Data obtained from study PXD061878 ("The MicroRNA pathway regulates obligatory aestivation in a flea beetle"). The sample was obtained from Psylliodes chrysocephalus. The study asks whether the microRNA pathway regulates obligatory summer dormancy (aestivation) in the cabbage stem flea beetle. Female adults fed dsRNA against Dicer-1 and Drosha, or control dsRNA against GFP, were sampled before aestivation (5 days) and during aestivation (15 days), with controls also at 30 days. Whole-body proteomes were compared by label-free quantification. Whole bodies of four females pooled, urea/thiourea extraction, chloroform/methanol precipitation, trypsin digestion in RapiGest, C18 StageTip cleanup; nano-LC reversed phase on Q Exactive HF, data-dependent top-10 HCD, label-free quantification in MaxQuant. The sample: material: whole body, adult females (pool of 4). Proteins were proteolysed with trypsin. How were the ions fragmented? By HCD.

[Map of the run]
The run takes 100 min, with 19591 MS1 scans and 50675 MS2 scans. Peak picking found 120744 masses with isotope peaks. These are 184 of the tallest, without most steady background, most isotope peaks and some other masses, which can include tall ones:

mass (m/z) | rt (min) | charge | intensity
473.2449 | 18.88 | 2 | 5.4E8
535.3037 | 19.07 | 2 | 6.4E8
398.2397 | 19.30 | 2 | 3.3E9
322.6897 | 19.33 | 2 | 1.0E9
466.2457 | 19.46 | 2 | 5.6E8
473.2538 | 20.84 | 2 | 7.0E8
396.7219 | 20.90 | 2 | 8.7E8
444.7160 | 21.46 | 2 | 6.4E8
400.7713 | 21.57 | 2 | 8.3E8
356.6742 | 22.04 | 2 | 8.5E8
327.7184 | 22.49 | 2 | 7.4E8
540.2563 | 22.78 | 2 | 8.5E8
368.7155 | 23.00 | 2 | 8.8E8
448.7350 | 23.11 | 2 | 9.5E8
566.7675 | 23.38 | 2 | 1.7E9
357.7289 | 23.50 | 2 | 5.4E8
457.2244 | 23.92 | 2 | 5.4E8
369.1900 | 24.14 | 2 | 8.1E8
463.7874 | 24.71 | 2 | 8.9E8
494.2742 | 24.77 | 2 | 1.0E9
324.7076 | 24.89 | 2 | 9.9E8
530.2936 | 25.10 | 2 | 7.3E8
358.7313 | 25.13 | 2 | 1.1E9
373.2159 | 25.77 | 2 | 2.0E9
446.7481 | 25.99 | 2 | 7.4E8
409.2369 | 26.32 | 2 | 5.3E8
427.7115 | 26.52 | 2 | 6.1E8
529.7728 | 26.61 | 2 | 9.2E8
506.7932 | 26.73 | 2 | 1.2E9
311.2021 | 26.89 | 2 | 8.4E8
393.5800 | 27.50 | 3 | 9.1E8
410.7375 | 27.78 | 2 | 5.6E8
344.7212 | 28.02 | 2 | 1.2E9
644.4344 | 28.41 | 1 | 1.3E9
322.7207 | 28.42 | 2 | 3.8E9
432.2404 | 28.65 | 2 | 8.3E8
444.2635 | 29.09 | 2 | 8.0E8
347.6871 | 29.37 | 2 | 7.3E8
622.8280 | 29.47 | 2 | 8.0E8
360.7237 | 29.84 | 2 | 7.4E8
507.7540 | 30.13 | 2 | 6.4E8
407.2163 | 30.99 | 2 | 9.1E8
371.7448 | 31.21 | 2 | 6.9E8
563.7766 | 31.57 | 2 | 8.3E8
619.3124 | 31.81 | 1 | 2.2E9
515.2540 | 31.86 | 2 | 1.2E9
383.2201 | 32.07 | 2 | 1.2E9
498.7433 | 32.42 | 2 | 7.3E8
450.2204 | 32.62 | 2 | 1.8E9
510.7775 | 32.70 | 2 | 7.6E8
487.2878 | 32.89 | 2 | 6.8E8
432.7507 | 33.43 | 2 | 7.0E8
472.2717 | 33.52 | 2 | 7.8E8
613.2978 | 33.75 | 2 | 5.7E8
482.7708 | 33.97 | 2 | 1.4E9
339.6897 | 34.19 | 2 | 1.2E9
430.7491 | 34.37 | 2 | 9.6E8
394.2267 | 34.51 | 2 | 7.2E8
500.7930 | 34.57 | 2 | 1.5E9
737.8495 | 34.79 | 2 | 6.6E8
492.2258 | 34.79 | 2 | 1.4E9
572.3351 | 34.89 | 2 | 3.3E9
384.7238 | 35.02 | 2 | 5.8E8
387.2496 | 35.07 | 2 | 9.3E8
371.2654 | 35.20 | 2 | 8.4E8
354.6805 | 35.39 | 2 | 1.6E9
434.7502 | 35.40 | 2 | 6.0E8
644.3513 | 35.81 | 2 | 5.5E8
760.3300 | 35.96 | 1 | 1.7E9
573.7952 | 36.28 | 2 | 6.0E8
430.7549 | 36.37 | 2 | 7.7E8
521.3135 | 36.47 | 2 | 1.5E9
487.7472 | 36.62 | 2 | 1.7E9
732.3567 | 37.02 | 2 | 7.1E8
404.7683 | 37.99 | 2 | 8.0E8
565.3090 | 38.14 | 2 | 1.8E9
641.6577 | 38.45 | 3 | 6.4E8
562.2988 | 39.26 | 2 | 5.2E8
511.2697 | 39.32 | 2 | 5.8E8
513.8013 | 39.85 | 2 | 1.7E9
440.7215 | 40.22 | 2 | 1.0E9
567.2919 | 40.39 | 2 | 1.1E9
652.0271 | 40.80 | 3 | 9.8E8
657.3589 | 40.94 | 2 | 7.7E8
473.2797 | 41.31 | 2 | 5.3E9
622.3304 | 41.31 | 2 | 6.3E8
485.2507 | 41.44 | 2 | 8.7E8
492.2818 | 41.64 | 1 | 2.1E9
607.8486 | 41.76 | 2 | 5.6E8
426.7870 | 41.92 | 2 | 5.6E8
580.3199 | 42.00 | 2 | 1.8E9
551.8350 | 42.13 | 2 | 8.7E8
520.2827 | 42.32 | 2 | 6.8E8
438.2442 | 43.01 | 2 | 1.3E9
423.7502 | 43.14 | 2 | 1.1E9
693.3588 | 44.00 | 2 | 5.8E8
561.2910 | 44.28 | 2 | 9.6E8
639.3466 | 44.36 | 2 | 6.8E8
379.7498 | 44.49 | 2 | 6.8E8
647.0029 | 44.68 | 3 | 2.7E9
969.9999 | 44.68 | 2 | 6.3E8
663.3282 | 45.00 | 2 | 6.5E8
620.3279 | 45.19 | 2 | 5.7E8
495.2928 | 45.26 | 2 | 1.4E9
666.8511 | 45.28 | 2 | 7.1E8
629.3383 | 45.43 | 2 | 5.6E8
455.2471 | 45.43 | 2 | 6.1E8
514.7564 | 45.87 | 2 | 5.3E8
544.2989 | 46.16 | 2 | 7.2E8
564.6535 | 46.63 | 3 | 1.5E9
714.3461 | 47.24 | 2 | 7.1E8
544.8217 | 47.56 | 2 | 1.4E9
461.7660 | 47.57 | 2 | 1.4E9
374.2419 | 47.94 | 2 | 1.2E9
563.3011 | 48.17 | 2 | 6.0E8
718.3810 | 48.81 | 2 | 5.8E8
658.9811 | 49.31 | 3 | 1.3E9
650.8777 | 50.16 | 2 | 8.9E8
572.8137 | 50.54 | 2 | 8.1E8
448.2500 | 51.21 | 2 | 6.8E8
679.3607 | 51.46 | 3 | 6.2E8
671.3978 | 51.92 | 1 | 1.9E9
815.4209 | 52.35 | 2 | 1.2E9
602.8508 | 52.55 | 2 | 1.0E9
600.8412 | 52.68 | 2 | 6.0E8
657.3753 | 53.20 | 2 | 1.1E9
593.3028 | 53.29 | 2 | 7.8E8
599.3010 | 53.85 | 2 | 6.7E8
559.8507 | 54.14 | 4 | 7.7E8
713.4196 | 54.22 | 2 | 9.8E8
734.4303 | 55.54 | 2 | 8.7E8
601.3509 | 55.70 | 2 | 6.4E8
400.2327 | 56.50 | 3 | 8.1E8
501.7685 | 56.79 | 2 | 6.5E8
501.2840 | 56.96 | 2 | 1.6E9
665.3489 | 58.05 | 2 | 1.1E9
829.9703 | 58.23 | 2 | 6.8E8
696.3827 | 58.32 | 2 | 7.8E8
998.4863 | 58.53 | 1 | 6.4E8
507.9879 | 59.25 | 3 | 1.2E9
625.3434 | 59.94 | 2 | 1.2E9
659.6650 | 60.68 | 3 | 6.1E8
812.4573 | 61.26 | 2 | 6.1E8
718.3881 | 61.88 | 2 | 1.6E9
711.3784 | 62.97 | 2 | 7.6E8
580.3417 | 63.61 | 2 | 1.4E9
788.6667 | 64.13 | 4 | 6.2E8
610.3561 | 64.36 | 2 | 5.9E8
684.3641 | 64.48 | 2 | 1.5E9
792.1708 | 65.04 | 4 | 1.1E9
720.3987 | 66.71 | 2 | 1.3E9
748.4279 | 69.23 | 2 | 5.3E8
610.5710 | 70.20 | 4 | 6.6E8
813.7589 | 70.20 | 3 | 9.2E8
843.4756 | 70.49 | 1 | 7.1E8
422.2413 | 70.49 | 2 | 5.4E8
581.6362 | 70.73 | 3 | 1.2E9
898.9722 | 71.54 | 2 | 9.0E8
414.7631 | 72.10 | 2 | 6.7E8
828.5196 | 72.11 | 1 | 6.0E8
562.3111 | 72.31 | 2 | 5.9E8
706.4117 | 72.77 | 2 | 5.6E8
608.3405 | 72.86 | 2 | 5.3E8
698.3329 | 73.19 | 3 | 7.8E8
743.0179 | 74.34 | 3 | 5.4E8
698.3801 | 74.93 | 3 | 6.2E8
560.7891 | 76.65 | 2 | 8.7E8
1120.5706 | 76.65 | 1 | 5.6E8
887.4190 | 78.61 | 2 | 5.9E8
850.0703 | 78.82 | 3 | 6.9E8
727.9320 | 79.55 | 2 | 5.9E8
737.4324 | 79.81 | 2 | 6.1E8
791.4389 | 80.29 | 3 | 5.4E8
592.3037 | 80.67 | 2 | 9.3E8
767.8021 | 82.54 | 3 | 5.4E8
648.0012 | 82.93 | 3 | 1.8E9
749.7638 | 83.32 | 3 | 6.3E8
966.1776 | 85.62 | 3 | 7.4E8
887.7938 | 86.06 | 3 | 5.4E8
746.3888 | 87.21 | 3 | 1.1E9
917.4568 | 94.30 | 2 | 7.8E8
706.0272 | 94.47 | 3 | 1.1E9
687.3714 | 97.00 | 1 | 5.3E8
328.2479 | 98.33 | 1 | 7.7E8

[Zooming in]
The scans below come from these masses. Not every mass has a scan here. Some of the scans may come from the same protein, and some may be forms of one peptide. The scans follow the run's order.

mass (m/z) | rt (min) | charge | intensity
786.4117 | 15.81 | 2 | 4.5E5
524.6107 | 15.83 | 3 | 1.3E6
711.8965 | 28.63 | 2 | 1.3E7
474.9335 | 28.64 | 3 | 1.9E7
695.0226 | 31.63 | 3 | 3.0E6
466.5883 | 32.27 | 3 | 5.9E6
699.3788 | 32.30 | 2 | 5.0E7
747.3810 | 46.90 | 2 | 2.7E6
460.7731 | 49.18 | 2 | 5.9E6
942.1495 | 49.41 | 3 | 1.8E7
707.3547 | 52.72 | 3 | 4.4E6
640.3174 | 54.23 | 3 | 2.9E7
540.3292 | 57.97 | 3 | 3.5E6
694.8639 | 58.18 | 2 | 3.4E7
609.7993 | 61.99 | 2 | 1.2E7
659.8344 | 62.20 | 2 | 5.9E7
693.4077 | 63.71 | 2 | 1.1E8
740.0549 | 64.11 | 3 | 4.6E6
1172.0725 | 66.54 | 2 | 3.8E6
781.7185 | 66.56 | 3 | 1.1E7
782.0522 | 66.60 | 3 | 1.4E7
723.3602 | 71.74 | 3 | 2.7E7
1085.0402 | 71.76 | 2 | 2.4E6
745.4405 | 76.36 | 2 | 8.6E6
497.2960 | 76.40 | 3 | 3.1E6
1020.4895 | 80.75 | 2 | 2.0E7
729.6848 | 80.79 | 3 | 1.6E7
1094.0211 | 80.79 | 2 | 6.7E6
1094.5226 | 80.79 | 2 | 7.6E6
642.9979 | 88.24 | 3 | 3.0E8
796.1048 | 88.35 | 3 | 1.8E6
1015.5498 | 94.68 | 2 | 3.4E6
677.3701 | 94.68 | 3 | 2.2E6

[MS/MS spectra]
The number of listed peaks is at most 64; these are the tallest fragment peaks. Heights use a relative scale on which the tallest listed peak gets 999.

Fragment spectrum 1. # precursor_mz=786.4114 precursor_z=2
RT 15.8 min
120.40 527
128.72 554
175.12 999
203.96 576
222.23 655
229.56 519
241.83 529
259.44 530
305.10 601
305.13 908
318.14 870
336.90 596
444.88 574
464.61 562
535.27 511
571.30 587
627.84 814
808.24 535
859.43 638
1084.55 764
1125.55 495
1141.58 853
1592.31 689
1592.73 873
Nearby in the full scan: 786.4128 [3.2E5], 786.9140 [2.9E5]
Top hit: GPYLGPKPSEENKR
Certainty: probable, 90%
Could also be: none found
Peak labels: 175.12 = y1, 859.43 = y7, 1084.55 = y9, 1141.58 = y10, 571.30 = y10 2+, 627.84 = y11 2+, 318.14 = b3

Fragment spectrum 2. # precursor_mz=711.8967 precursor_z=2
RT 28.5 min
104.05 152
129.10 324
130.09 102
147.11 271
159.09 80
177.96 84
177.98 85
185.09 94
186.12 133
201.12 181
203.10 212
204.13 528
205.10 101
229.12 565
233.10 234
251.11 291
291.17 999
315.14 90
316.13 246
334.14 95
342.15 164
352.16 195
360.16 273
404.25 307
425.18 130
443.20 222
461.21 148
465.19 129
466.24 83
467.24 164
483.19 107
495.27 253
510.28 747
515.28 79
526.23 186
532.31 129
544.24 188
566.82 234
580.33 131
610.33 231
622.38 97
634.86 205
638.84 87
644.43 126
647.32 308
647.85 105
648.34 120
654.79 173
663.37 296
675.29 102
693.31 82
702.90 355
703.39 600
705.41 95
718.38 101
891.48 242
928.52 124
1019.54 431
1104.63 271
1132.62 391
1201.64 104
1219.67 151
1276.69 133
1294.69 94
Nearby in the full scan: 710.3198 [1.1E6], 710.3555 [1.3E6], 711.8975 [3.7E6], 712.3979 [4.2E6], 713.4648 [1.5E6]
Top hit: PGPSRPLWQISGK
Certainty: confident, 99%
Could also be: none found
Peak labels: 147.11 = y1, 204.13 = y2, 291.17 = y3, 404.25 = y4, 532.31 = y5, 718.38 = y6, 928.52 = y8, 634.86 = y11 2+, 663.37 = y12 2+, 495.27 = b5, 705.41 = b7, 891.48 = b8, 1019.54 = b9, 510.28 = b9 2+, 1132.62 = b10, 566.82 = b10 2+, 1219.67 = b11, 610.33 = b11 2+, 1276.69 = b12, 638.84 = b12 2+, 129.10 = y1-H2O, 130.09 = y1-NH3, 186.12 = y2-H2O, 515.28 = y5-NH3, 1201.64 = b11-H2O, 1104.63 = a10, 702.90 = p-H2O 2+, 703.39 = p-NH3 2+, 185.09 = internal PS, 201.12 = internal IS, 315.14 = internal WQ, 159.09 = imm(W)

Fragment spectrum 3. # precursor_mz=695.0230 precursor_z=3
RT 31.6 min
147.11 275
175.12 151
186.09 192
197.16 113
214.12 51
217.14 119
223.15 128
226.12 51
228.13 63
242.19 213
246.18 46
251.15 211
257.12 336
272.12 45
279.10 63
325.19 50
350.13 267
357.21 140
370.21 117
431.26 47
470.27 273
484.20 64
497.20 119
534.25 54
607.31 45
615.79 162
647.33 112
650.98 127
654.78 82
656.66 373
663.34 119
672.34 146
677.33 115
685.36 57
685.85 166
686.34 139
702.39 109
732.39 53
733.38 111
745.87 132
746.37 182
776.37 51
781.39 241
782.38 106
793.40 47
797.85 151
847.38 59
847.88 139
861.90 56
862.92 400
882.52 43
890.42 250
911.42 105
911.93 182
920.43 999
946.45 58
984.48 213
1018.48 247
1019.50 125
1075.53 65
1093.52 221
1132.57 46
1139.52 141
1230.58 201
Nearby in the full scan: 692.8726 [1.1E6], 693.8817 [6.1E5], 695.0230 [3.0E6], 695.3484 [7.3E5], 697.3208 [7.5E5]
Top hit: no peptide assigned

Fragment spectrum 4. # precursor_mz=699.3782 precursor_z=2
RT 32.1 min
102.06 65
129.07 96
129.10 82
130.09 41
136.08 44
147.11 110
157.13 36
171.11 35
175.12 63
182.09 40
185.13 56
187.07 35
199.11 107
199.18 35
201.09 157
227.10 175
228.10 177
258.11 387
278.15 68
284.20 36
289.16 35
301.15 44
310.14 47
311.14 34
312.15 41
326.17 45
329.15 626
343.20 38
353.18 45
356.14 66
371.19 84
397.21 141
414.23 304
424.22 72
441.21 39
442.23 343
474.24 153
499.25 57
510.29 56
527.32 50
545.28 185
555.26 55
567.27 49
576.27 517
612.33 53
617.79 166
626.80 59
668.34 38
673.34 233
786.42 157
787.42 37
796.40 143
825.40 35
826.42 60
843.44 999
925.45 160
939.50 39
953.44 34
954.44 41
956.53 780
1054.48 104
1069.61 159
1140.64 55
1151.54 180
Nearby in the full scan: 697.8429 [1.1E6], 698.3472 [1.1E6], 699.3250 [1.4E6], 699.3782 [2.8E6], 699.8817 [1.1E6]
Top hit: AGEAIIGLQAGQNR
Certainty: confident, 99%
Could also be: none found
Peak labels: 175.12 = y1, 289.16 = y2, 474.24 = y4, 545.28 = y5, 673.34 = y6, 786.42 = y7, 843.44 = y8, 956.53 = y9, 1069.61 = y10, 129.07 = b2, 258.11 = b3, 329.15 = b4, 442.23 = b5, 612.33 = b7, 826.42 = y8-NH3, 939.50 = y9-NH3, 311.14 = b4-H2O, 424.22 = b5-H2O, 301.15 = a4, 414.23 = a5, 157.13 = internal AI-CO, 171.11 = internal IG, 185.13 = internal AI, 187.07 = internal GE, 201.09 = internal EA, 284.20 = internal IIG, 371.19 = internal GEAI, 102.06 = imm(E)

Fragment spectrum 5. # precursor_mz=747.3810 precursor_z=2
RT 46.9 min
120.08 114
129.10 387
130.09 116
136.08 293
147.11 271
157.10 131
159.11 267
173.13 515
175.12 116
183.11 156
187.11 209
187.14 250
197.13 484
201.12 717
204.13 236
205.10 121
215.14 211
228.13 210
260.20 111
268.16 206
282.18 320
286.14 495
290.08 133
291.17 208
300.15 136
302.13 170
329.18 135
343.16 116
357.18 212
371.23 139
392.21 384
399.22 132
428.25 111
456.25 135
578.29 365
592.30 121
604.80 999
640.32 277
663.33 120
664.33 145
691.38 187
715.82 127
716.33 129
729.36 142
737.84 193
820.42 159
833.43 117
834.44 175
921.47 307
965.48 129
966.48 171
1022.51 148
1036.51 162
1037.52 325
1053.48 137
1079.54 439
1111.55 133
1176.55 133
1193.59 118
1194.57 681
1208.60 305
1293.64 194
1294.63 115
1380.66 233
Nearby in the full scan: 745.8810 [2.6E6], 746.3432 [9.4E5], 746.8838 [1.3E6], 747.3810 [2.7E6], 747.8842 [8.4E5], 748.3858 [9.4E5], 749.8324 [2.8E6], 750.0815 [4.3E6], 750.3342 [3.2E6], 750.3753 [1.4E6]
Top hit: ISVDGTTELWTSGK
Certainty: confident, 99%
Could also be: none found
Peak labels: 147.11 = y1, 204.13 = y2, 291.17 = y3, 392.21 = y4, 578.29 = y5, 691.38 = y6, 820.42 = y7, 921.47 = y8, 1022.51 = y9, 1079.54 = y10, 1194.57 = y11, 1293.64 = y12, 1380.66 = y13, 201.12 = b2, 129.10 = y1-H2O, 130.09 = y1-NH3, 187.11 = y2-NH3, 1176.55 = y11-H2O, 183.11 = b2-H2O, 282.18 = b3-H2O, 173.13 = a2, 302.13 = internal SVD

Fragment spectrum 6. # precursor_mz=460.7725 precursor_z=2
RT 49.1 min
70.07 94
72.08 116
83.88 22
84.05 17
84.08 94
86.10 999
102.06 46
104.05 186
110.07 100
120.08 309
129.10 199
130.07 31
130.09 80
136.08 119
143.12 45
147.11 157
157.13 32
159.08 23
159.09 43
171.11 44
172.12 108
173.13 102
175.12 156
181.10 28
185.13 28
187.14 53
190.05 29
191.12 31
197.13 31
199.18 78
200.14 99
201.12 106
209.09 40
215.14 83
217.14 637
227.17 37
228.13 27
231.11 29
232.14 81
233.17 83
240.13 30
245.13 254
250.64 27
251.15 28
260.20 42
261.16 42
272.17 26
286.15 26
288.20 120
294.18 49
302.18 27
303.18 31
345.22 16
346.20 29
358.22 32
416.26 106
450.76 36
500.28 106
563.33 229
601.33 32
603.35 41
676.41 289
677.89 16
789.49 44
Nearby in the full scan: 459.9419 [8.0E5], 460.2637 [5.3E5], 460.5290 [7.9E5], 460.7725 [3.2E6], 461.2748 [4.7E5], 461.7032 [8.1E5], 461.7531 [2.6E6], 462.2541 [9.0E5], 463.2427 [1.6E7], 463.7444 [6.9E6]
Top hit: MLLFIQR
Certainty: confident, 99%
Could also be: none found
Peak labels: 175.12 = y1, 303.18 = y2, 416.26 = y3, 563.33 = y4, 676.41 = y5, 789.49 = y6, 245.13 = b2, 358.22 = b3, 286.15 = y2-NH3, 217.14 = a2, 199.18 = internal LL-CO, 227.17 = internal LL, 233.17 = internal LF-CO, 261.16 = internal LF, 84.05 = imm(Q-NH3), 86.10 = imm(L/I), 104.05 = imm(M), 120.08 = imm(F)

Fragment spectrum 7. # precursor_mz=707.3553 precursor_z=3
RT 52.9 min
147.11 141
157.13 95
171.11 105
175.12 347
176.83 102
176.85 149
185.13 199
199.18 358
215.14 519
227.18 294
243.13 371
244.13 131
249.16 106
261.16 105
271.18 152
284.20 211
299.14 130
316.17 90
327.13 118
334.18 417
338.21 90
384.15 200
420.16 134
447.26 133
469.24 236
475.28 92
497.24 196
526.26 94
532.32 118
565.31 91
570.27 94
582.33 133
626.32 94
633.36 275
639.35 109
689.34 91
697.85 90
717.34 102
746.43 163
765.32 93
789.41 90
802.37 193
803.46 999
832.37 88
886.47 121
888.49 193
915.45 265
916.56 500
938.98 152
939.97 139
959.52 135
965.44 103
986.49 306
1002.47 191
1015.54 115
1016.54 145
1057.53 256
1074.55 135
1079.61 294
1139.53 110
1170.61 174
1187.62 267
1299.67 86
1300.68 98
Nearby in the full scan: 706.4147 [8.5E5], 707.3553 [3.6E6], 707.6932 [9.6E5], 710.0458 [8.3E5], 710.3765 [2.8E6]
Top hit: LESTSHILVHGLDMFYTR as its M+1 isotope
Certainty: likely, 70%
Could also be: none found
Peak labels: 175.12 = y1, 717.34 = y5, 832.37 = y6, 1002.47 = y8, 1139.53 = y9, 570.27 = y9 2+, 938.98 = y16 2+, 626.32 = y16 3+, 243.13 = b2, 215.14 = a2

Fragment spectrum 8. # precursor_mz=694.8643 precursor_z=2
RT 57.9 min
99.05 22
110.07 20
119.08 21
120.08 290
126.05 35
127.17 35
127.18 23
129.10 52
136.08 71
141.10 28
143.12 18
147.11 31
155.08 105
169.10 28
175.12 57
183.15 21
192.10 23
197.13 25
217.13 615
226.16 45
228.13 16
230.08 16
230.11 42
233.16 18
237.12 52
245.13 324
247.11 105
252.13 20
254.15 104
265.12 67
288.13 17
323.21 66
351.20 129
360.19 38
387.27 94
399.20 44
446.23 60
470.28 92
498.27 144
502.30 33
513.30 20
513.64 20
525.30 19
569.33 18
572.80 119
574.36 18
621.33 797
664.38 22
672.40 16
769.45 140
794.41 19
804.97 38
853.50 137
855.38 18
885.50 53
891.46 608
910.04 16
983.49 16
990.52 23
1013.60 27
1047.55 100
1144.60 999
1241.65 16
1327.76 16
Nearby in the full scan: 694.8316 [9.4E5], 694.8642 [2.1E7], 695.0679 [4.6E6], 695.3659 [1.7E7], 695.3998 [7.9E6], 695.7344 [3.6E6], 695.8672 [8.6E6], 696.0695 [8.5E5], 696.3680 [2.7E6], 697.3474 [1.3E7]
Top hit: FPPGVPYEDVLR
Certainty: confident, 99%
Could also be: none found
Peak labels: 175.12 = y1, 387.27 = y3, 502.30 = y4, 794.41 = y6, 891.46 = y7, 446.23 = y7 2+, 990.52 = y8, 1047.55 = y9, 1144.60 = y10, 572.80 = y10 2+, 1241.65 = y11, 621.33 = y11 2+, 245.13 = b2, 399.20 = b4, 498.27 = b5, 217.13 = a2, 470.28 = a5, 155.08 = internal PG, 197.13 = internal VP, 252.13 = internal PPG, 254.15 = internal PGV, 351.20 = internal PPGV, 360.19 = internal VPY, 120.08 = imm(F), 136.08 = imm(Y)

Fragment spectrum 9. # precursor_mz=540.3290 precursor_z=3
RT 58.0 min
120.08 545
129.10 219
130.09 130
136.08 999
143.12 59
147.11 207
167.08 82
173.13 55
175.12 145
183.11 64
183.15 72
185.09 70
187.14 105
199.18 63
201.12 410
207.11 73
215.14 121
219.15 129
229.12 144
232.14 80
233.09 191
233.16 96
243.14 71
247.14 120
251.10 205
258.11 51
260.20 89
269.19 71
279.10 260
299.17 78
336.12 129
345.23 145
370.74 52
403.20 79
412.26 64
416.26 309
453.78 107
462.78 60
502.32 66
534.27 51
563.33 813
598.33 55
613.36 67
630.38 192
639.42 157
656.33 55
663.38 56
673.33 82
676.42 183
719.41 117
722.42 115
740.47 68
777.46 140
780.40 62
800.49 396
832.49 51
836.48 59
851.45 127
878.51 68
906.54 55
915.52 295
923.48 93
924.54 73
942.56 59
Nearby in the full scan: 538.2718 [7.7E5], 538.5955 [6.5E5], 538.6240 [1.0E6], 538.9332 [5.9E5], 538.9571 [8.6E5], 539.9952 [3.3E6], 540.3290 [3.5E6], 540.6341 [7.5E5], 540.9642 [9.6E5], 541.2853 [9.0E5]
Top hit: KNIALVTTTIFALGR as its M+1 isotope
Certainty: confident, 99%
Could also be: none found
Peak labels: 175.12 = y1, 232.14 = y2, 345.23 = y3, 416.26 = y4, 563.33 = y5, 676.42 = y6, 777.46 = y7, 878.51 = y8, 639.42 = b6, 740.47 = b7, 370.74 = b7 2+, 942.56 = b9, 412.26 = b8-H2O 2+, 924.54 = b9-H2O, 462.78 = b9-H2O 2+, 299.17 = internal NIA, 120.08 = imm(F)

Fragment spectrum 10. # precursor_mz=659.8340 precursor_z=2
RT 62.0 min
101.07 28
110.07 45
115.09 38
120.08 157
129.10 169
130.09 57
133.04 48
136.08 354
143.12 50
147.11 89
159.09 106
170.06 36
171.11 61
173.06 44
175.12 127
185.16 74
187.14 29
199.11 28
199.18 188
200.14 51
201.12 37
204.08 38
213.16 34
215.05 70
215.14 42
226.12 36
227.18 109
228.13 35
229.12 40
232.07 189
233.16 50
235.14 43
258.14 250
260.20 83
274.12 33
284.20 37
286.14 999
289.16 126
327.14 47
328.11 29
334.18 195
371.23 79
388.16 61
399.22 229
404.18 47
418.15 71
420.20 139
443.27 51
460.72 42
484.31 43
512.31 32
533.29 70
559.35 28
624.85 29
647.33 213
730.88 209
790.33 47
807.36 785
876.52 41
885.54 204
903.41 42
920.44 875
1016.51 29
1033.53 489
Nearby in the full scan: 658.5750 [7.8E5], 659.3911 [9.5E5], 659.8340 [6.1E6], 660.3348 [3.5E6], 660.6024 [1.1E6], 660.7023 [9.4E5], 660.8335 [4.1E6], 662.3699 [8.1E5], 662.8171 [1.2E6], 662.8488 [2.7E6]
Top hit: DGIILC[Carbamidomethyl]NLMNR
Certainty: confident, 99%
Could also be: none found
Peak labels: 175.12 = y1, 289.16 = y2, 420.20 = y3, 533.29 = y4, 647.33 = y5, 807.36 = y6, 404.18 = y6 2+, 920.44 = y7, 460.72 = y7 2+, 1033.53 = y8, 173.06 = b2, 286.14 = b3, 399.22 = b4, 512.31 = b5, 790.33 = y6-NH3, 903.41 = y7-NH3, 1016.51 = y8-NH3, 258.14 = a3, 371.23 = a4, 484.31 = a5, 143.12 = internal GI-CO, 171.11 = internal GI, 199.18 = internal II-CO, 200.14 = internal NL-CO, 227.18 = internal II, 228.13 = internal NL, 274.12 = internal LC[Carbamidomethyl], 284.20 = internal GII, 388.16 = internal LC[Carbamidomethyl]N, 133.04 = imm(C(cam))

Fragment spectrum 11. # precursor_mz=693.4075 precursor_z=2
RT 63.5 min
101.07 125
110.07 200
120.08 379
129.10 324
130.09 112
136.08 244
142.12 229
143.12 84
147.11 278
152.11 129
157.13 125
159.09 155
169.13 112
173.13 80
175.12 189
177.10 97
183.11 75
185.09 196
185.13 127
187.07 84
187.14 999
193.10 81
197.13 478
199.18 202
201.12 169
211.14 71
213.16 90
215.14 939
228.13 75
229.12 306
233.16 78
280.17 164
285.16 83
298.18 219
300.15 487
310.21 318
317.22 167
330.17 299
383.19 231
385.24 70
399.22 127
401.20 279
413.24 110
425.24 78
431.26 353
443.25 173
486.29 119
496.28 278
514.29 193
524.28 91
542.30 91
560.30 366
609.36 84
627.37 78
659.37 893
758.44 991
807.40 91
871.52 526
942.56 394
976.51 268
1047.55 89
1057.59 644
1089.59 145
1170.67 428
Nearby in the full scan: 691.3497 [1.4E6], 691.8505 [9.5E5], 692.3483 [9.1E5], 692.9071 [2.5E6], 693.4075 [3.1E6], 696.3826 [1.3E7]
Top hit: unassigned

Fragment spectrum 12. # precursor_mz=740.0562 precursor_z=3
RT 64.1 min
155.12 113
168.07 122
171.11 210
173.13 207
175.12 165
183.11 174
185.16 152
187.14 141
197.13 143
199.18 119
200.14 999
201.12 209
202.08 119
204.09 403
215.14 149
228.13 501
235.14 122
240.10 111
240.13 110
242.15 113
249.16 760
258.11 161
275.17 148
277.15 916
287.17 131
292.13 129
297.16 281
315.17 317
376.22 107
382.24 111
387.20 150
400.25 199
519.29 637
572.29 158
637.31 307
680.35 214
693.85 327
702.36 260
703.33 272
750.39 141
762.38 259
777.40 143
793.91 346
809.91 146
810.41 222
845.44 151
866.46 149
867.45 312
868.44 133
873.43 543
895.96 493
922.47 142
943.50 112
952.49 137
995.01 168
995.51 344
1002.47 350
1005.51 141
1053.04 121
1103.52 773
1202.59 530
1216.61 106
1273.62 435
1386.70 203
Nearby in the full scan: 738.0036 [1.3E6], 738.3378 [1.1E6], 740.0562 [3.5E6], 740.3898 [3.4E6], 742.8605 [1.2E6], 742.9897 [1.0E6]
Top hit: LGGSLGFSIIGGTDHSSIPFGAK
Certainty: confident, 99%
Could also be: none found
Peak labels: 275.17 = y3, 519.29 = y5, 943.50 = y9, 1216.61 = y12, 1273.62 = y13, 637.31 = y13 2+, 1386.70 = y14, 693.85 = y14 2+, 750.39 = y15 2+, 793.91 = y16 2+, 867.45 = y17 2+, 895.96 = y18 2+, 952.49 = y19 2+, 1053.04 = y22 2+, 702.36 = y22 3+, 171.11 = b2, 228.13 = b3, 315.17 = b4, 201.12 = y2-NH3, 297.16 = b4-H2O, 200.14 = a3, 287.17 = a4, 202.08 = internal GGS, 292.13 = internal GFS

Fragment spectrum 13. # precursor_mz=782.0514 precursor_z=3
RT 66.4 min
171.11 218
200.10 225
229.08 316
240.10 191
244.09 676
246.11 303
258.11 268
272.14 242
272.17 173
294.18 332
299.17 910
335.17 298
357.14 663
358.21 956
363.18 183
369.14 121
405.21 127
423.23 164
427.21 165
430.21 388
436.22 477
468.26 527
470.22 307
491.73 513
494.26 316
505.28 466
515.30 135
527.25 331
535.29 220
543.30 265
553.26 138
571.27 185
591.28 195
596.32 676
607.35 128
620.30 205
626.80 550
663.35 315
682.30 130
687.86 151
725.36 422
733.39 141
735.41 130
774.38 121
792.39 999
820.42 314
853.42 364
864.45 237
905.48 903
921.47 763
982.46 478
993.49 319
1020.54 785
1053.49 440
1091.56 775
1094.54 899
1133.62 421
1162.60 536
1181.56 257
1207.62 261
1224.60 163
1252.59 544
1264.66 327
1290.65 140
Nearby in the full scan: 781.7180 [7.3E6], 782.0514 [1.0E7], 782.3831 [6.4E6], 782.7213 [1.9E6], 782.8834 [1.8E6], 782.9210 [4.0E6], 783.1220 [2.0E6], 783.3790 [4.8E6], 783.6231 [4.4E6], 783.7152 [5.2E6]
Top hit: RDPVQEQEAQAWIEQVTGMK as its M+1 isotope
Certainty: confident, 99%
Could also be: none found
Peak labels: 335.17 = y3, 436.22 = y4, 535.29 = y5, 663.35 = y6, 792.39 = y7, 905.48 = y8, 1091.56 = y9, 1162.60 = y10, 1290.65 = y11, 272.14 = b2, 468.26 = b4, 596.32 = b5, 725.36 = b6, 363.18 = b6 2+, 853.42 = b7, 427.21 = b7 2+, 982.46 = b8, 491.73 = b8 2+, 1053.49 = b9, 527.25 = b9 2+, 1181.56 = b10, 591.28 = b10 2+, 1252.59 = b11, 626.80 = b11 2+, 774.38 = y7-H2O, 1224.60 = a11, 200.10 = internal AQ, 240.10 = internal QE-H2O, 258.11 = internal QE

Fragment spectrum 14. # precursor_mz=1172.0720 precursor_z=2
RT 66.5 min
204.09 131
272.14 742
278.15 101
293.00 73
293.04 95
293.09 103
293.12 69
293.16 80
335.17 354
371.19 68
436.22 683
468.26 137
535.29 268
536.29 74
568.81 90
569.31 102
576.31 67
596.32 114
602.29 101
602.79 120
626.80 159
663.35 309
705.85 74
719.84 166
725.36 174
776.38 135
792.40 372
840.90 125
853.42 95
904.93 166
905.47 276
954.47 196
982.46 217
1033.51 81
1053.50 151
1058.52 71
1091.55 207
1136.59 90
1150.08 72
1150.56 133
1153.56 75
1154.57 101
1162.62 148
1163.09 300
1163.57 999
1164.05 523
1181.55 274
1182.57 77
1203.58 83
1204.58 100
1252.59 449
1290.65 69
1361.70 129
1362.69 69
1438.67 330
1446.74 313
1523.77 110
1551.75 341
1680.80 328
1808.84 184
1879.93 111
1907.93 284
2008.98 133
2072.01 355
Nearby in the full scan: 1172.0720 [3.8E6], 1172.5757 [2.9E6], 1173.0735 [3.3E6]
Top hit: RDPVQEQEAQAWIEQVTGMK
Certainty: confident, 99%
Could also be: none found
Peak labels: 278.15 = y2, 335.17 = y3, 436.22 = y4, 535.29 = y5, 663.35 = y6, 792.40 = y7, 905.47 = y8, 1091.55 = y9, 1290.65 = y11, 1361.70 = y12, 2072.01 = y18, 272.14 = b2, 468.26 = b4, 596.32 = b5, 725.36 = b6, 853.42 = b7, 982.46 = b8, 1053.50 = b9, 1181.55 = b10, 1252.59 = b11, 626.80 = b11 2+, 1438.67 = b12, 719.84 = b12 2+, 1551.75 = b13, 776.38 = b13 2+, 1680.80 = b14, 840.90 = b14 2+, 1808.84 = b15, 904.93 = b15 2+, 1907.93 = b16, 954.47 = b16 2+, 2008.98 = b17, 1033.51 = b18 2+, 1153.56 = a10, 1879.93 = a16, 1163.09 = p-H2O 2+, 1163.57 = p-NH3 2+, 371.19 = internal IEQ, 1154.57 = a10 isotope

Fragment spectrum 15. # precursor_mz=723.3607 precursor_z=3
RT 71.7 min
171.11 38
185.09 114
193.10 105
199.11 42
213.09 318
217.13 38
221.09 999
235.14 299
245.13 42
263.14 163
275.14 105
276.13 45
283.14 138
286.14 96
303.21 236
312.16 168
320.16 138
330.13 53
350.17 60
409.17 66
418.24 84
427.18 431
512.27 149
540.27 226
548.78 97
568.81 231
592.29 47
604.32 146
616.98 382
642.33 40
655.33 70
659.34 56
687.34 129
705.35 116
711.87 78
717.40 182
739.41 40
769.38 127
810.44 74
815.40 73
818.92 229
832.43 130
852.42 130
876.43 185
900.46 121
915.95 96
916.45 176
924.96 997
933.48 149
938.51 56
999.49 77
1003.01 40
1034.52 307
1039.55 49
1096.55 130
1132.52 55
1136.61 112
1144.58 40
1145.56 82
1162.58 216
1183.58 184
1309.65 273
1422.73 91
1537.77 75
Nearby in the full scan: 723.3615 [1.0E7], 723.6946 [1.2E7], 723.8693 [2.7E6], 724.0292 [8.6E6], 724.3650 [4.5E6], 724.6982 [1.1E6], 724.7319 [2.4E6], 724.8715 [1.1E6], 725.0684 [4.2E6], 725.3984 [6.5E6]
Top hit: YGVPDVDLFQTTDLWDRK
Certainty: confident, 99%
Could also be: none found
Peak labels: 303.21 = y2, 418.24 = y3, 604.32 = y4, 717.40 = y5, 832.43 = y6, 933.48 = y7, 1034.52 = y8, 1162.58 = y9, 1309.65 = y10, 655.33 = y10 2+, 1422.73 = y11, 711.87 = y11 2+, 1537.77 = y12, 769.38 = y12 2+, 818.92 = y13 2+, 876.43 = y14 2+, 924.96 = y15 2+, 616.98 = y15 3+, 1003.01 = y17 2+, 221.09 = b2, 320.16 = b3, 916.45 = y7-NH3, 1144.58 = y9-H2O, 1145.56 = y9-NH3, 915.95 = y15-H2O 2+, 193.10 = a2, 185.09 = internal PD-CO, 213.09 = internal PD, 276.13 = internal FQ, 312.16 = internal VPD, 330.13 = internal DVD, 427.18 = internal PDVD, 540.27 = internal PDVDL, 687.34 = internal PDVDLF

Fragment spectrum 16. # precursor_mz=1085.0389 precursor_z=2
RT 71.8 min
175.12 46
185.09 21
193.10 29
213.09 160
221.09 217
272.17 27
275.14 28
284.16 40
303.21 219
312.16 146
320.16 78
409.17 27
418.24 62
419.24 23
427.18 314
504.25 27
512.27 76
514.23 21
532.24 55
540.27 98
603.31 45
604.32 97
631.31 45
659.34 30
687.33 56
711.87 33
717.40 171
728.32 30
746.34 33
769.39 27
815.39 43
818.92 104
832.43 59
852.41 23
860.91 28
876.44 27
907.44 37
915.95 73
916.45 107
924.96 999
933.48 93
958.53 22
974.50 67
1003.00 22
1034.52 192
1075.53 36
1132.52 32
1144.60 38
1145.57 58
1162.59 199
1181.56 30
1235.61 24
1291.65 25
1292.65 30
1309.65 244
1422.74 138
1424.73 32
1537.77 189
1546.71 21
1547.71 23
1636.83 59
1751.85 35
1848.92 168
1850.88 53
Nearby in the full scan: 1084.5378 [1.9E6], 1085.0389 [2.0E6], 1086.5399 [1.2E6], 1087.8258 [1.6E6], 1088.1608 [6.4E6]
Top hit: YGVPDVDLFQTTDLWDRK as its M+1 isotope
Certainty: confident, 99%
Could also be: none found
Peak labels: 303.21 = y2, 418.24 = y3, 604.32 = y4, 717.40 = y5, 832.43 = y6, 933.48 = y7, 1034.52 = y8, 1162.59 = y9, 1309.65 = y10, 1422.74 = y11, 711.87 = y11 2+, 1537.77 = y12, 769.39 = y12 2+, 1636.83 = y13, 818.92 = y13 2+, 1751.85 = y14, 876.44 = y14 2+, 1848.92 = y15, 924.96 = y15 2+, 974.50 = y16 2+, 1003.00 = y17 2+, 221.09 = b2, 320.16 = b3, 532.24 = b5, 631.31 = b6, 746.34 = b7, 916.45 = y7-NH3, 1145.57 = y9-NH3, 1291.65 = y10-H2O, 915.95 = y15-H2O 2+, 514.23 = b5-H2O, 728.32 = b7-H2O, 1547.71 = b14-NH3, 193.10 = a2, 504.25 = a5, 603.31 = a6, 1075.53 = p-H2O 2+, 185.09 = internal PD-CO, 213.09 = internal PD, 312.16 = internal VPD, 427.18 = internal PDVD, 540.27 = internal PDVDL, 687.33 = internal PDVDLF, 1292.65 = y10-H2O isotope

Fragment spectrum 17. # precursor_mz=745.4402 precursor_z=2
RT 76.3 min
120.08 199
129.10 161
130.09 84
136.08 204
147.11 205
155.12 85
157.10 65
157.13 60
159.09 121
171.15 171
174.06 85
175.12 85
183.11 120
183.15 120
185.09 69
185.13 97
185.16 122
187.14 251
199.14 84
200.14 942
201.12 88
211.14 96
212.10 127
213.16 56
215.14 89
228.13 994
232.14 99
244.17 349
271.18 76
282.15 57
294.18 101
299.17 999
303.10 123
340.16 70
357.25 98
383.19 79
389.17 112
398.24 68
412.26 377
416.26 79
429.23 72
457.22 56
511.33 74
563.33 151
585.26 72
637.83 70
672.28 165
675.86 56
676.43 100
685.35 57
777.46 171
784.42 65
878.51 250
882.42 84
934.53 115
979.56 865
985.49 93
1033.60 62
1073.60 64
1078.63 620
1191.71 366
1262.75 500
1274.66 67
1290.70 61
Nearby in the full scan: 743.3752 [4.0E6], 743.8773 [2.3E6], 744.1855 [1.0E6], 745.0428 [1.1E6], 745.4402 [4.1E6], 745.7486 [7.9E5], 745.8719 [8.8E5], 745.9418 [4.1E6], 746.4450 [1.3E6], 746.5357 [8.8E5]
Top hit: NIALVTTTIFALGR
Certainty: confident, 99%
Could also be: none found
Peak labels: 175.12 = y1, 232.14 = y2, 416.26 = y4, 563.33 = y5, 777.46 = y7, 878.51 = y8, 979.56 = y9, 1078.63 = y10, 1191.71 = y11, 1262.75 = y12, 228.13 = b2, 299.17 = b3, 412.26 = b4, 511.33 = b5, 282.15 = b3-NH3, 200.14 = a2, 271.18 = a3, 157.13 = internal IA-CO, 183.11 = internal VT-H2O, 185.13 = internal IA, 185.16 = internal LV-CO, 187.14 = internal TI-CO, 201.12 = internal VT, 213.16 = internal LV, 215.14 = internal TI, 120.08 = imm(F)

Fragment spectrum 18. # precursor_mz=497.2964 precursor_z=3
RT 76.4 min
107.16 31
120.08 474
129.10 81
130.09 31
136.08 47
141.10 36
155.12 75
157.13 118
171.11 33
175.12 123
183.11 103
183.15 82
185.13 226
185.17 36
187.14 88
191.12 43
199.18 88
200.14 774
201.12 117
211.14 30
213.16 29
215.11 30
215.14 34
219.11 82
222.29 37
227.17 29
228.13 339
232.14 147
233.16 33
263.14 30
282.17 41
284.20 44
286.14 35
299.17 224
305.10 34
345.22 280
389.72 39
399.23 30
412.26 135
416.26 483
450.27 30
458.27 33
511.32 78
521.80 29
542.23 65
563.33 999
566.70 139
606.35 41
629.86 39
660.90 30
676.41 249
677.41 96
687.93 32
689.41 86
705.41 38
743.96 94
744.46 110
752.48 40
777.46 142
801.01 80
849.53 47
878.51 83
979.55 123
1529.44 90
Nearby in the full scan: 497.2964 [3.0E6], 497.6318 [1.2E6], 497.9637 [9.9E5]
The same neutral mass as scan 17, at another charge and at about the same time. Shared peaks include scan 17's b5, y1, y2, y4, y5, y7, y8 and y9.
Top hit: NIALVTTTIFALGR
Certainty: confident, 99%
Could also be: none found
Peak labels: 175.12 = y1, 232.14 = y2, 345.22 = y3, 416.26 = y4, 563.33 = y5, 282.17 = y5 2+, 676.41 = y6, 777.46 = y7, 878.51 = y8, 979.55 = y9, 228.13 = b2, 299.17 = b3, 412.26 = b4, 511.32 = b5, 215.11 = y2-NH3, 399.23 = y4-NH3, 200.14 = a2, 157.13 = internal IA-CO, 171.11 = internal LG, 183.11 = internal VT-H2O, 185.13 = internal IA, 185.17 = internal LV-CO, 187.14 = internal TI-CO, 191.12 = internal FA-CO, 201.12 = internal VT, 213.16 = internal LV, 215.14 = internal TI, 219.11 = internal FA, 284.20 = internal ALV, 120.08 = imm(F)

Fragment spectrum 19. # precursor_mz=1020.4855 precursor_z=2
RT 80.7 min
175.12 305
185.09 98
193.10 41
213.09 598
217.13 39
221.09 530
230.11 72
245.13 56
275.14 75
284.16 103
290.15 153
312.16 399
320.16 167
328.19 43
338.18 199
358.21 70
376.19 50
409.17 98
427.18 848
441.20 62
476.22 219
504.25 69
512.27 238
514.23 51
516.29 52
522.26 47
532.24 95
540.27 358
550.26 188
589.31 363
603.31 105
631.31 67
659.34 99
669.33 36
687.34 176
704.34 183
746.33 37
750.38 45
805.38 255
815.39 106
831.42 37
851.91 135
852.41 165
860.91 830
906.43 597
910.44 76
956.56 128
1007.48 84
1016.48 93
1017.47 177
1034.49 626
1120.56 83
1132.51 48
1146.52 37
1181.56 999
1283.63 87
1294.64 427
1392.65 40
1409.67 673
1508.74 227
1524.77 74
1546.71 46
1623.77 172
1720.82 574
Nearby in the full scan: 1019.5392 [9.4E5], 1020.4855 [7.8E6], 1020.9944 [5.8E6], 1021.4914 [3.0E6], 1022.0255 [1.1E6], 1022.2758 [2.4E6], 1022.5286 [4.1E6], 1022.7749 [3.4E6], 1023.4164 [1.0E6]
Against scan 15, the neutral mass is about 128.10 Da lighter. Recurring here: that scan's b2 and b3. Moved by the same mass: scan 15's y3 to 290.15 (y2 here), y4 to 476.22 (y3 here), y5 to 589.31 (y4 here), y6 to 704.34 (y5 here), y7 to 805.38 (y6 here).
Top hit: YGVPDVDLFQTTDLWDR
Certainty: confident, 99%
Could also be: none found
Peak labels: 175.12 = y1, 290.15 = y2, 476.22 = y3, 589.31 = y4, 704.34 = y5, 805.38 = y6, 906.43 = y7, 1034.49 = y8, 1181.56 = y9, 1294.64 = y10, 1409.67 = y11, 1508.74 = y12, 1623.77 = y13, 1720.82 = y14, 860.91 = y14 2+, 910.44 = y15 2+, 221.09 = b2, 320.16 = b3, 532.24 = b5, 631.31 = b6, 746.33 = b7, 1016.48 = y8-H2O, 1017.47 = y8-NH3, 1392.65 = y11-NH3, 851.91 = y14-H2O 2+, 852.41 = y14-NH3 2+, 514.23 = b5-H2O, 193.10 = a2, 504.25 = a5, 603.31 = a6, 185.09 = internal PD-CO, 213.09 = internal PD, 230.11 = internal QT, 312.16 = internal VPD, 328.19 = internal VDL, 376.19 = internal DLF, 427.18 = internal PDVD, 540.27 = internal PDVDL, 687.34 = internal PDVDLF

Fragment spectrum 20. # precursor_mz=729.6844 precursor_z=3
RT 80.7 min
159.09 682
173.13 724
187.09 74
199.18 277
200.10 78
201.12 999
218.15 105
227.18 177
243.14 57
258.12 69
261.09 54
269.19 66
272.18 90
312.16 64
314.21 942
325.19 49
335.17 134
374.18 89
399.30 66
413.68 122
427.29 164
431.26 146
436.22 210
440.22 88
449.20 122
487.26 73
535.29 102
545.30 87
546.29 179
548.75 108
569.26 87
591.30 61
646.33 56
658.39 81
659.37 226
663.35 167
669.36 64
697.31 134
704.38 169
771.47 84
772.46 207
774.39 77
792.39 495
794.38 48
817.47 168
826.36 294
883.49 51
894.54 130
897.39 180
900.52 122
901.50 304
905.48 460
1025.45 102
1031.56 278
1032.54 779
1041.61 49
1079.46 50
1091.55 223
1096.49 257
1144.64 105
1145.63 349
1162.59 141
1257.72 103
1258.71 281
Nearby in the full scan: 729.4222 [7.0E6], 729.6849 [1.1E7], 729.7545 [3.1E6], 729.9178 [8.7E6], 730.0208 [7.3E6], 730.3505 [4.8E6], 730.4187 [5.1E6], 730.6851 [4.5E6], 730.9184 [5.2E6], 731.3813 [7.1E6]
Compared with scan 14, the neutral mass is about 156.10 Da lighter. Shared peaks include that scan's y3, y4, y5, y6, y7, y8 and y9. Moved by the same mass: that scan's b4 to 312.16 (b3 here), b5 to 440.22 (b4 here), b6 to 569.26 (b5 here), b7 to 697.31 (b6 here), b8 to 826.36 (b7 here).
Top hit: DPVQEQEAQAWIEQVTGMK
Certainty: confident, 99%
Could also be: none found
Peak labels: 335.17 = y3, 436.22 = y4, 535.29 = y5, 663.35 = y6, 792.39 = y7, 905.48 = y8, 1091.55 = y9, 1162.59 = y10, 312.16 = b3, 440.22 = b4, 569.26 = b5, 697.31 = b6, 826.36 = b7, 897.39 = b8, 1025.45 = b9, 1096.49 = b10, 646.33 = y6-NH3, 774.39 = y7-H2O, 1079.46 = b10-NH3, 325.19 = internal PVQ, 159.09 = imm(W)
Likely also present: TVLIMELINNVAK [z=2] - 201.12 = b2, 218.15 = y2, 314.21 = b3, 427.29 = b4, 431.26 = y4, 545.30 = y5, 658.39 = y6, 771.47 = y7, 900.52 = y8, 1031.56 = y9, 1144.64 = y10, 1257.72 = y11

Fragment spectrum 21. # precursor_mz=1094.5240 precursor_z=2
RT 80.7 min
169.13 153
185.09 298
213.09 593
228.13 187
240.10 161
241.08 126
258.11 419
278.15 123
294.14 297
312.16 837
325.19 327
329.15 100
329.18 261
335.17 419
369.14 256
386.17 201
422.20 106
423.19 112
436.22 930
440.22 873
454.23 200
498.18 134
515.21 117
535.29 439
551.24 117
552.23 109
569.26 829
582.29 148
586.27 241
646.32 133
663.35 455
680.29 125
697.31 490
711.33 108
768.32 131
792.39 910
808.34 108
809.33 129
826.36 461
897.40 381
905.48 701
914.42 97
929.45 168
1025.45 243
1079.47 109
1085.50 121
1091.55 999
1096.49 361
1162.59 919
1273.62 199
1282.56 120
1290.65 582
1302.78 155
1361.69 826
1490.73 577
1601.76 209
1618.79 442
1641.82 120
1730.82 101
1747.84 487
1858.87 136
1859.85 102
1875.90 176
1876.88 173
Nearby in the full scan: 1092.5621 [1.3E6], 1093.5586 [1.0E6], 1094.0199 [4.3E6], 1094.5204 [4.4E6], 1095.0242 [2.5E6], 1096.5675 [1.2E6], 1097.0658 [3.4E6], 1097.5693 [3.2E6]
Top hit: DPVQEQEAQAWIEQVTGMK as its M+1 isotope
Certainty: confident, 99%
Could also be: none found
Peak labels: 278.15 = y2, 335.17 = y3, 436.22 = y4, 535.29 = y5, 663.35 = y6, 792.39 = y7, 905.48 = y8, 1091.55 = y9, 1162.59 = y10, 1290.65 = y11, 1361.69 = y12, 1490.73 = y13, 1618.79 = y14, 1747.84 = y15, 1875.90 = y16, 213.09 = b2, 312.16 = b3, 440.22 = b4, 569.26 = b5, 697.31 = b6, 826.36 = b7, 897.40 = b8, 1025.45 = b9, 1096.49 = b10, 1282.56 = b11, 646.32 = y6-NH3, 1273.62 = y11-NH3, 1601.76 = y14-NH3, 1858.87 = y16-NH3, 929.45 = y16-H2O 2+, 294.14 = b3-H2O, 422.20 = b4-H2O, 423.19 = b4-NH3, 551.24 = b5-H2O, 552.23 = b5-NH3, 680.29 = b6-NH3, 809.33 = b7-NH3, 1079.47 = b10-NH3, 185.09 = a2, 1085.50 = p-NH3 2+, 228.13 = internal VQ, 240.10 = internal QE-H2O, 258.11 = internal QE, 325.19 = internal PVQ, 329.15 = internal QEA, 329.18 = internal QVT, 386.17 = internal QEQ, 454.23 = internal PVQE, 515.21 = internal QEQE, 582.29 = internal PVQEQ, 711.33 = internal PVQEQE

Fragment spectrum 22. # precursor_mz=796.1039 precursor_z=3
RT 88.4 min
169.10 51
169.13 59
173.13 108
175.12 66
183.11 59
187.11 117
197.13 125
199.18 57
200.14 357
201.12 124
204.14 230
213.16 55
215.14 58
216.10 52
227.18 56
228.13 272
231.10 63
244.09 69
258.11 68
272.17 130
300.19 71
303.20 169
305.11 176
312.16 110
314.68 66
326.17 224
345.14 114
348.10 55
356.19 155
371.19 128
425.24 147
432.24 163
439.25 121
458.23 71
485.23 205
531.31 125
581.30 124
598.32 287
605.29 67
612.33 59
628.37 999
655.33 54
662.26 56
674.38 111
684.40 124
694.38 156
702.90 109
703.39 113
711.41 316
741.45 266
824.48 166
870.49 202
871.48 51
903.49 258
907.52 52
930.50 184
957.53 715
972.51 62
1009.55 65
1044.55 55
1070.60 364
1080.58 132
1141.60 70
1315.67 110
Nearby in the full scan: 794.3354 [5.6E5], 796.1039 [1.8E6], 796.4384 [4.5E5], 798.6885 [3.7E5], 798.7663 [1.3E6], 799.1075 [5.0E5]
Top hit: NLQELILTENFLSELPVEVGK as its M+1 isotope
Certainty: confident, 99%
Could also be: none found
Peak labels: 204.14 = y2, 303.20 = y3, 432.24 = y4, 531.31 = y5, 628.37 = y6, 314.68 = y6 2+, 741.45 = y7, 870.49 = y8, 957.53 = y9, 1070.60 = y10, 228.13 = b2, 356.19 = b3, 485.23 = b4, 598.32 = b5, 711.41 = b6, 824.48 = b7, 1315.67 = b11, 187.11 = y2-NH3, 581.30 = b5-NH3, 694.38 = b6-NH3, 907.52 = b8-H2O, 200.14 = a2, 169.13 = internal PV-CO, 173.13 = internal LS-CO, 183.11 = internal LS-H2O, 197.13 = internal PV, 199.18 = internal LI-CO, 201.12 = internal LS, 215.14 = internal LT, 216.10 = internal EN-CO, 227.18 = internal LI, 231.10 = internal TE, 244.09 = internal EN, 258.11 = internal QE, 326.17 = internal PVE, 345.14 = internal TEN, 371.19 = internal LQE, 425.24 = internal PVEV, 439.25 = internal ELPV

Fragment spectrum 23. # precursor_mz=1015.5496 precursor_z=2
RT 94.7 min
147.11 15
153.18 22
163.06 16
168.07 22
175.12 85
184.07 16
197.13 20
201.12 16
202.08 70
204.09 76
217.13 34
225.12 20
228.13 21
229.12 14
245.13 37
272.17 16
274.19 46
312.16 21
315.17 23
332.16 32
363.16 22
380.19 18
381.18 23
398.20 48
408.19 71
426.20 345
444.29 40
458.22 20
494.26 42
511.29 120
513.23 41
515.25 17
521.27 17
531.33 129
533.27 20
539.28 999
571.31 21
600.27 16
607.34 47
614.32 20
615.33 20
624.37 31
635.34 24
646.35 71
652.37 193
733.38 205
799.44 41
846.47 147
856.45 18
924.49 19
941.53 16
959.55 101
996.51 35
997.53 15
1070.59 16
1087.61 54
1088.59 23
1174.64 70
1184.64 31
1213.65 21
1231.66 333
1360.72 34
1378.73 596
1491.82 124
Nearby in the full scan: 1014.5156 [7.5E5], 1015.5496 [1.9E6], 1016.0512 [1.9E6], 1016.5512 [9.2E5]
Top hit: [Gln->pyro-Glu]-QLSNLIFGSQLLSDSGLVR
Certainty: confident, 99%
Could also be: none found
Peak labels: 175.12 = y1, 274.19 = y2, 444.29 = y4, 531.33 = y5, 646.35 = y6, 733.38 = y7, 846.47 = y8, 959.55 = y9, 1087.61 = y10, 1174.64 = y11, 1231.66 = y12, 1378.73 = y13, 1491.82 = y14, 225.12 = b2, 312.16 = b3, 426.20 = b4, 539.28 = b5, 652.37 = b6, 799.44 = b7, 1184.64 = b11, 1070.59 = y10-NH3, 1213.65 = y12-H2O, 1360.72 = y13-H2O, 408.19 = b4-H2O, 521.27 = b5-H2O, 635.34 = b6-NH3, 197.13 = a2, 398.20 = a4, 511.29 = a5, 624.37 = a6, 184.07 = internal SN-H2O, 201.12 = internal LS, 202.08 = internal SN, 228.13 = internal NL, 315.17 = internal LSN

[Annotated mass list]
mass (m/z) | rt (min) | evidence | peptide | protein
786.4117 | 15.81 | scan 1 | GPYLGPKPSEENKR | Calponin-homology (CH) domain-containing protein (A0A9P0GE06)
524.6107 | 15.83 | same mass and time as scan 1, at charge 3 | GPYLGPKPSEENKR | Calponin-homology (CH) domain-containing protein (A0A9P0GE06)
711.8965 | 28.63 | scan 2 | PGPSRPLWQISGK | Calponin-homology (CH) domain-containing protein (A0A9P0GE06)
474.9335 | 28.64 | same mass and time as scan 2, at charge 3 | PGPSRPLWQISGK | Calponin-homology (CH) domain-containing protein (A0A9P0GE06)
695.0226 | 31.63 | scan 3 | unlabelled | -
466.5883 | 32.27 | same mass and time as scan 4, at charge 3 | AGEAIIGLQAGQNR | Calponin-homology (CH) domain-containing protein (A0A9P0GE06)
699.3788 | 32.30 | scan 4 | AGEAIIGLQAGQNR | Calponin-homology (CH) domain-containing protein (A0A9P0GE06)
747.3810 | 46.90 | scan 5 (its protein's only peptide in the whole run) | ISVDGTTELWTSGK | C-type lectin domain-containing protein (A0A9P0G962) (rests on one peptide)
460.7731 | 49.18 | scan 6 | MLLFIQR | ER membrane protein complex subunit 1 (A0A9P0D858)
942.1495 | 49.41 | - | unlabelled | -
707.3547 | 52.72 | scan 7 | LESTSHILVHGLDMFYTR as its M+1 isotope (uncertain) | ER membrane protein complex subunit 1 (A0A9P0D858), if the peptide is right
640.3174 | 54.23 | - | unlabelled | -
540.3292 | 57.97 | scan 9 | KNIALVTTTIFALGR as its M+1 isotope | Calponin-homology (CH) domain-containing protein (A0A9P0GE06)
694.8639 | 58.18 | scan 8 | FPPGVPYEDVLR | Calponin-homology (CH) domain-containing protein (A0A9P0GE06)
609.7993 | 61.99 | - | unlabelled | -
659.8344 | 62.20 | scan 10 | DGIILC[Carbamidomethyl]NLMNR | Calponin-homology (CH) domain-containing protein (A0A9P0GE06)
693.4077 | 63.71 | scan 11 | unlabelled | -
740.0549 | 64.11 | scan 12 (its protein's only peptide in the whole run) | LGGSLGFSIIGGTDHSSIPFGAK | PDZ domain-containing protein (A0A9P0D110) (rests on one peptide)
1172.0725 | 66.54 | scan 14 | RDPVQEQEAQAWIEQVTGMK | Calponin-homology (CH) domain-containing protein (A0A9P0GE06)
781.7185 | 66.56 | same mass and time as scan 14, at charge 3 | RDPVQEQEAQAWIEQVTGMK | Calponin-homology (CH) domain-containing protein (A0A9P0GE06)
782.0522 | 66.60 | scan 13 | RDPVQEQEAQAWIEQVTGMK as its M+1 isotope | Calponin-homology (CH) domain-containing protein (A0A9P0GE06)
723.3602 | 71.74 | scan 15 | YGVPDVDLFQTTDLWDRK | Calponin-homology (CH) domain-containing protein (A0A9P0GE06)
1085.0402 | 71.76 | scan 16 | YGVPDVDLFQTTDLWDRK as its M+1 isotope | Calponin-homology (CH) domain-containing protein (A0A9P0GE06)
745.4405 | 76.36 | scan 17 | NIALVTTTIFALGR | Calponin-homology (CH) domain-containing protein (A0A9P0GE06)
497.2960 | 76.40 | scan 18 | NIALVTTTIFALGR | Calponin-homology (CH) domain-containing protein (A0A9P0GE06)
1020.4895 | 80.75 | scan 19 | YGVPDVDLFQTTDLWDR | Calponin-homology (CH) domain-containing protein (A0A9P0GE06)
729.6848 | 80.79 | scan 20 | DPVQEQEAQAWIEQVTGMK | Calponin-homology (CH) domain-containing protein (A0A9P0GE06)
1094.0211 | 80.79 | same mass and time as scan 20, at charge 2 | DPVQEQEAQAWIEQVTGMK | Calponin-homology (CH) domain-containing protein (A0A9P0GE06)
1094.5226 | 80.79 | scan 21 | DPVQEQEAQAWIEQVTGMK as its M+1 isotope | Calponin-homology (CH) domain-containing protein (A0A9P0GE06)
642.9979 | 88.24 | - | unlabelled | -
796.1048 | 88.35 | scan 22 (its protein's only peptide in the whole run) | NLQELILTENFLSELPVEVGK as its M+1 isotope | PDZ domain-containing protein (A0A9P0D110) (rests on one peptide)
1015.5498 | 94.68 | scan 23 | [Gln->pyro-Glu]-QLSNLIFGSQLLSDSGLVR | ER membrane protein complex subunit 1 (A0A9P0D858)
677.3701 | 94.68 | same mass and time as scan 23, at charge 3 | [Gln->pyro-Glu]-QLSNLIFGSQLLSDSGLVR | ER membrane protein complex subunit 1 (A0A9P0D858)

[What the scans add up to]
- Scans 1, 2, 4, 8, 9, 10, 13, 14, 15, 16, 17, 18, 19, 20 and 21: 11 peptides of Calponin-homology (CH) domain-containing protein (PSYICH_LOCUS6789, A0A9P0GE06). These scans cover residues 2-57, 89-120, 130-143 and 152-165 of its 184 residues.
- Scans 6 and 23: 2 peptides of ER membrane protein complex subunit 1 (PSYICH_LOCUS14449, A0A9P0D858). These scans cover residues 405-423 and 471-477 of its 890 residues. Scan 7 may belong here too.
- Scans 12 and 22: 2 peptides of PDZ domain-containing protein (PSYICH_LOCUS10371, A0A9P0D110). These scans cover residues 291-311 and 1162-1184 of its 2281 residues.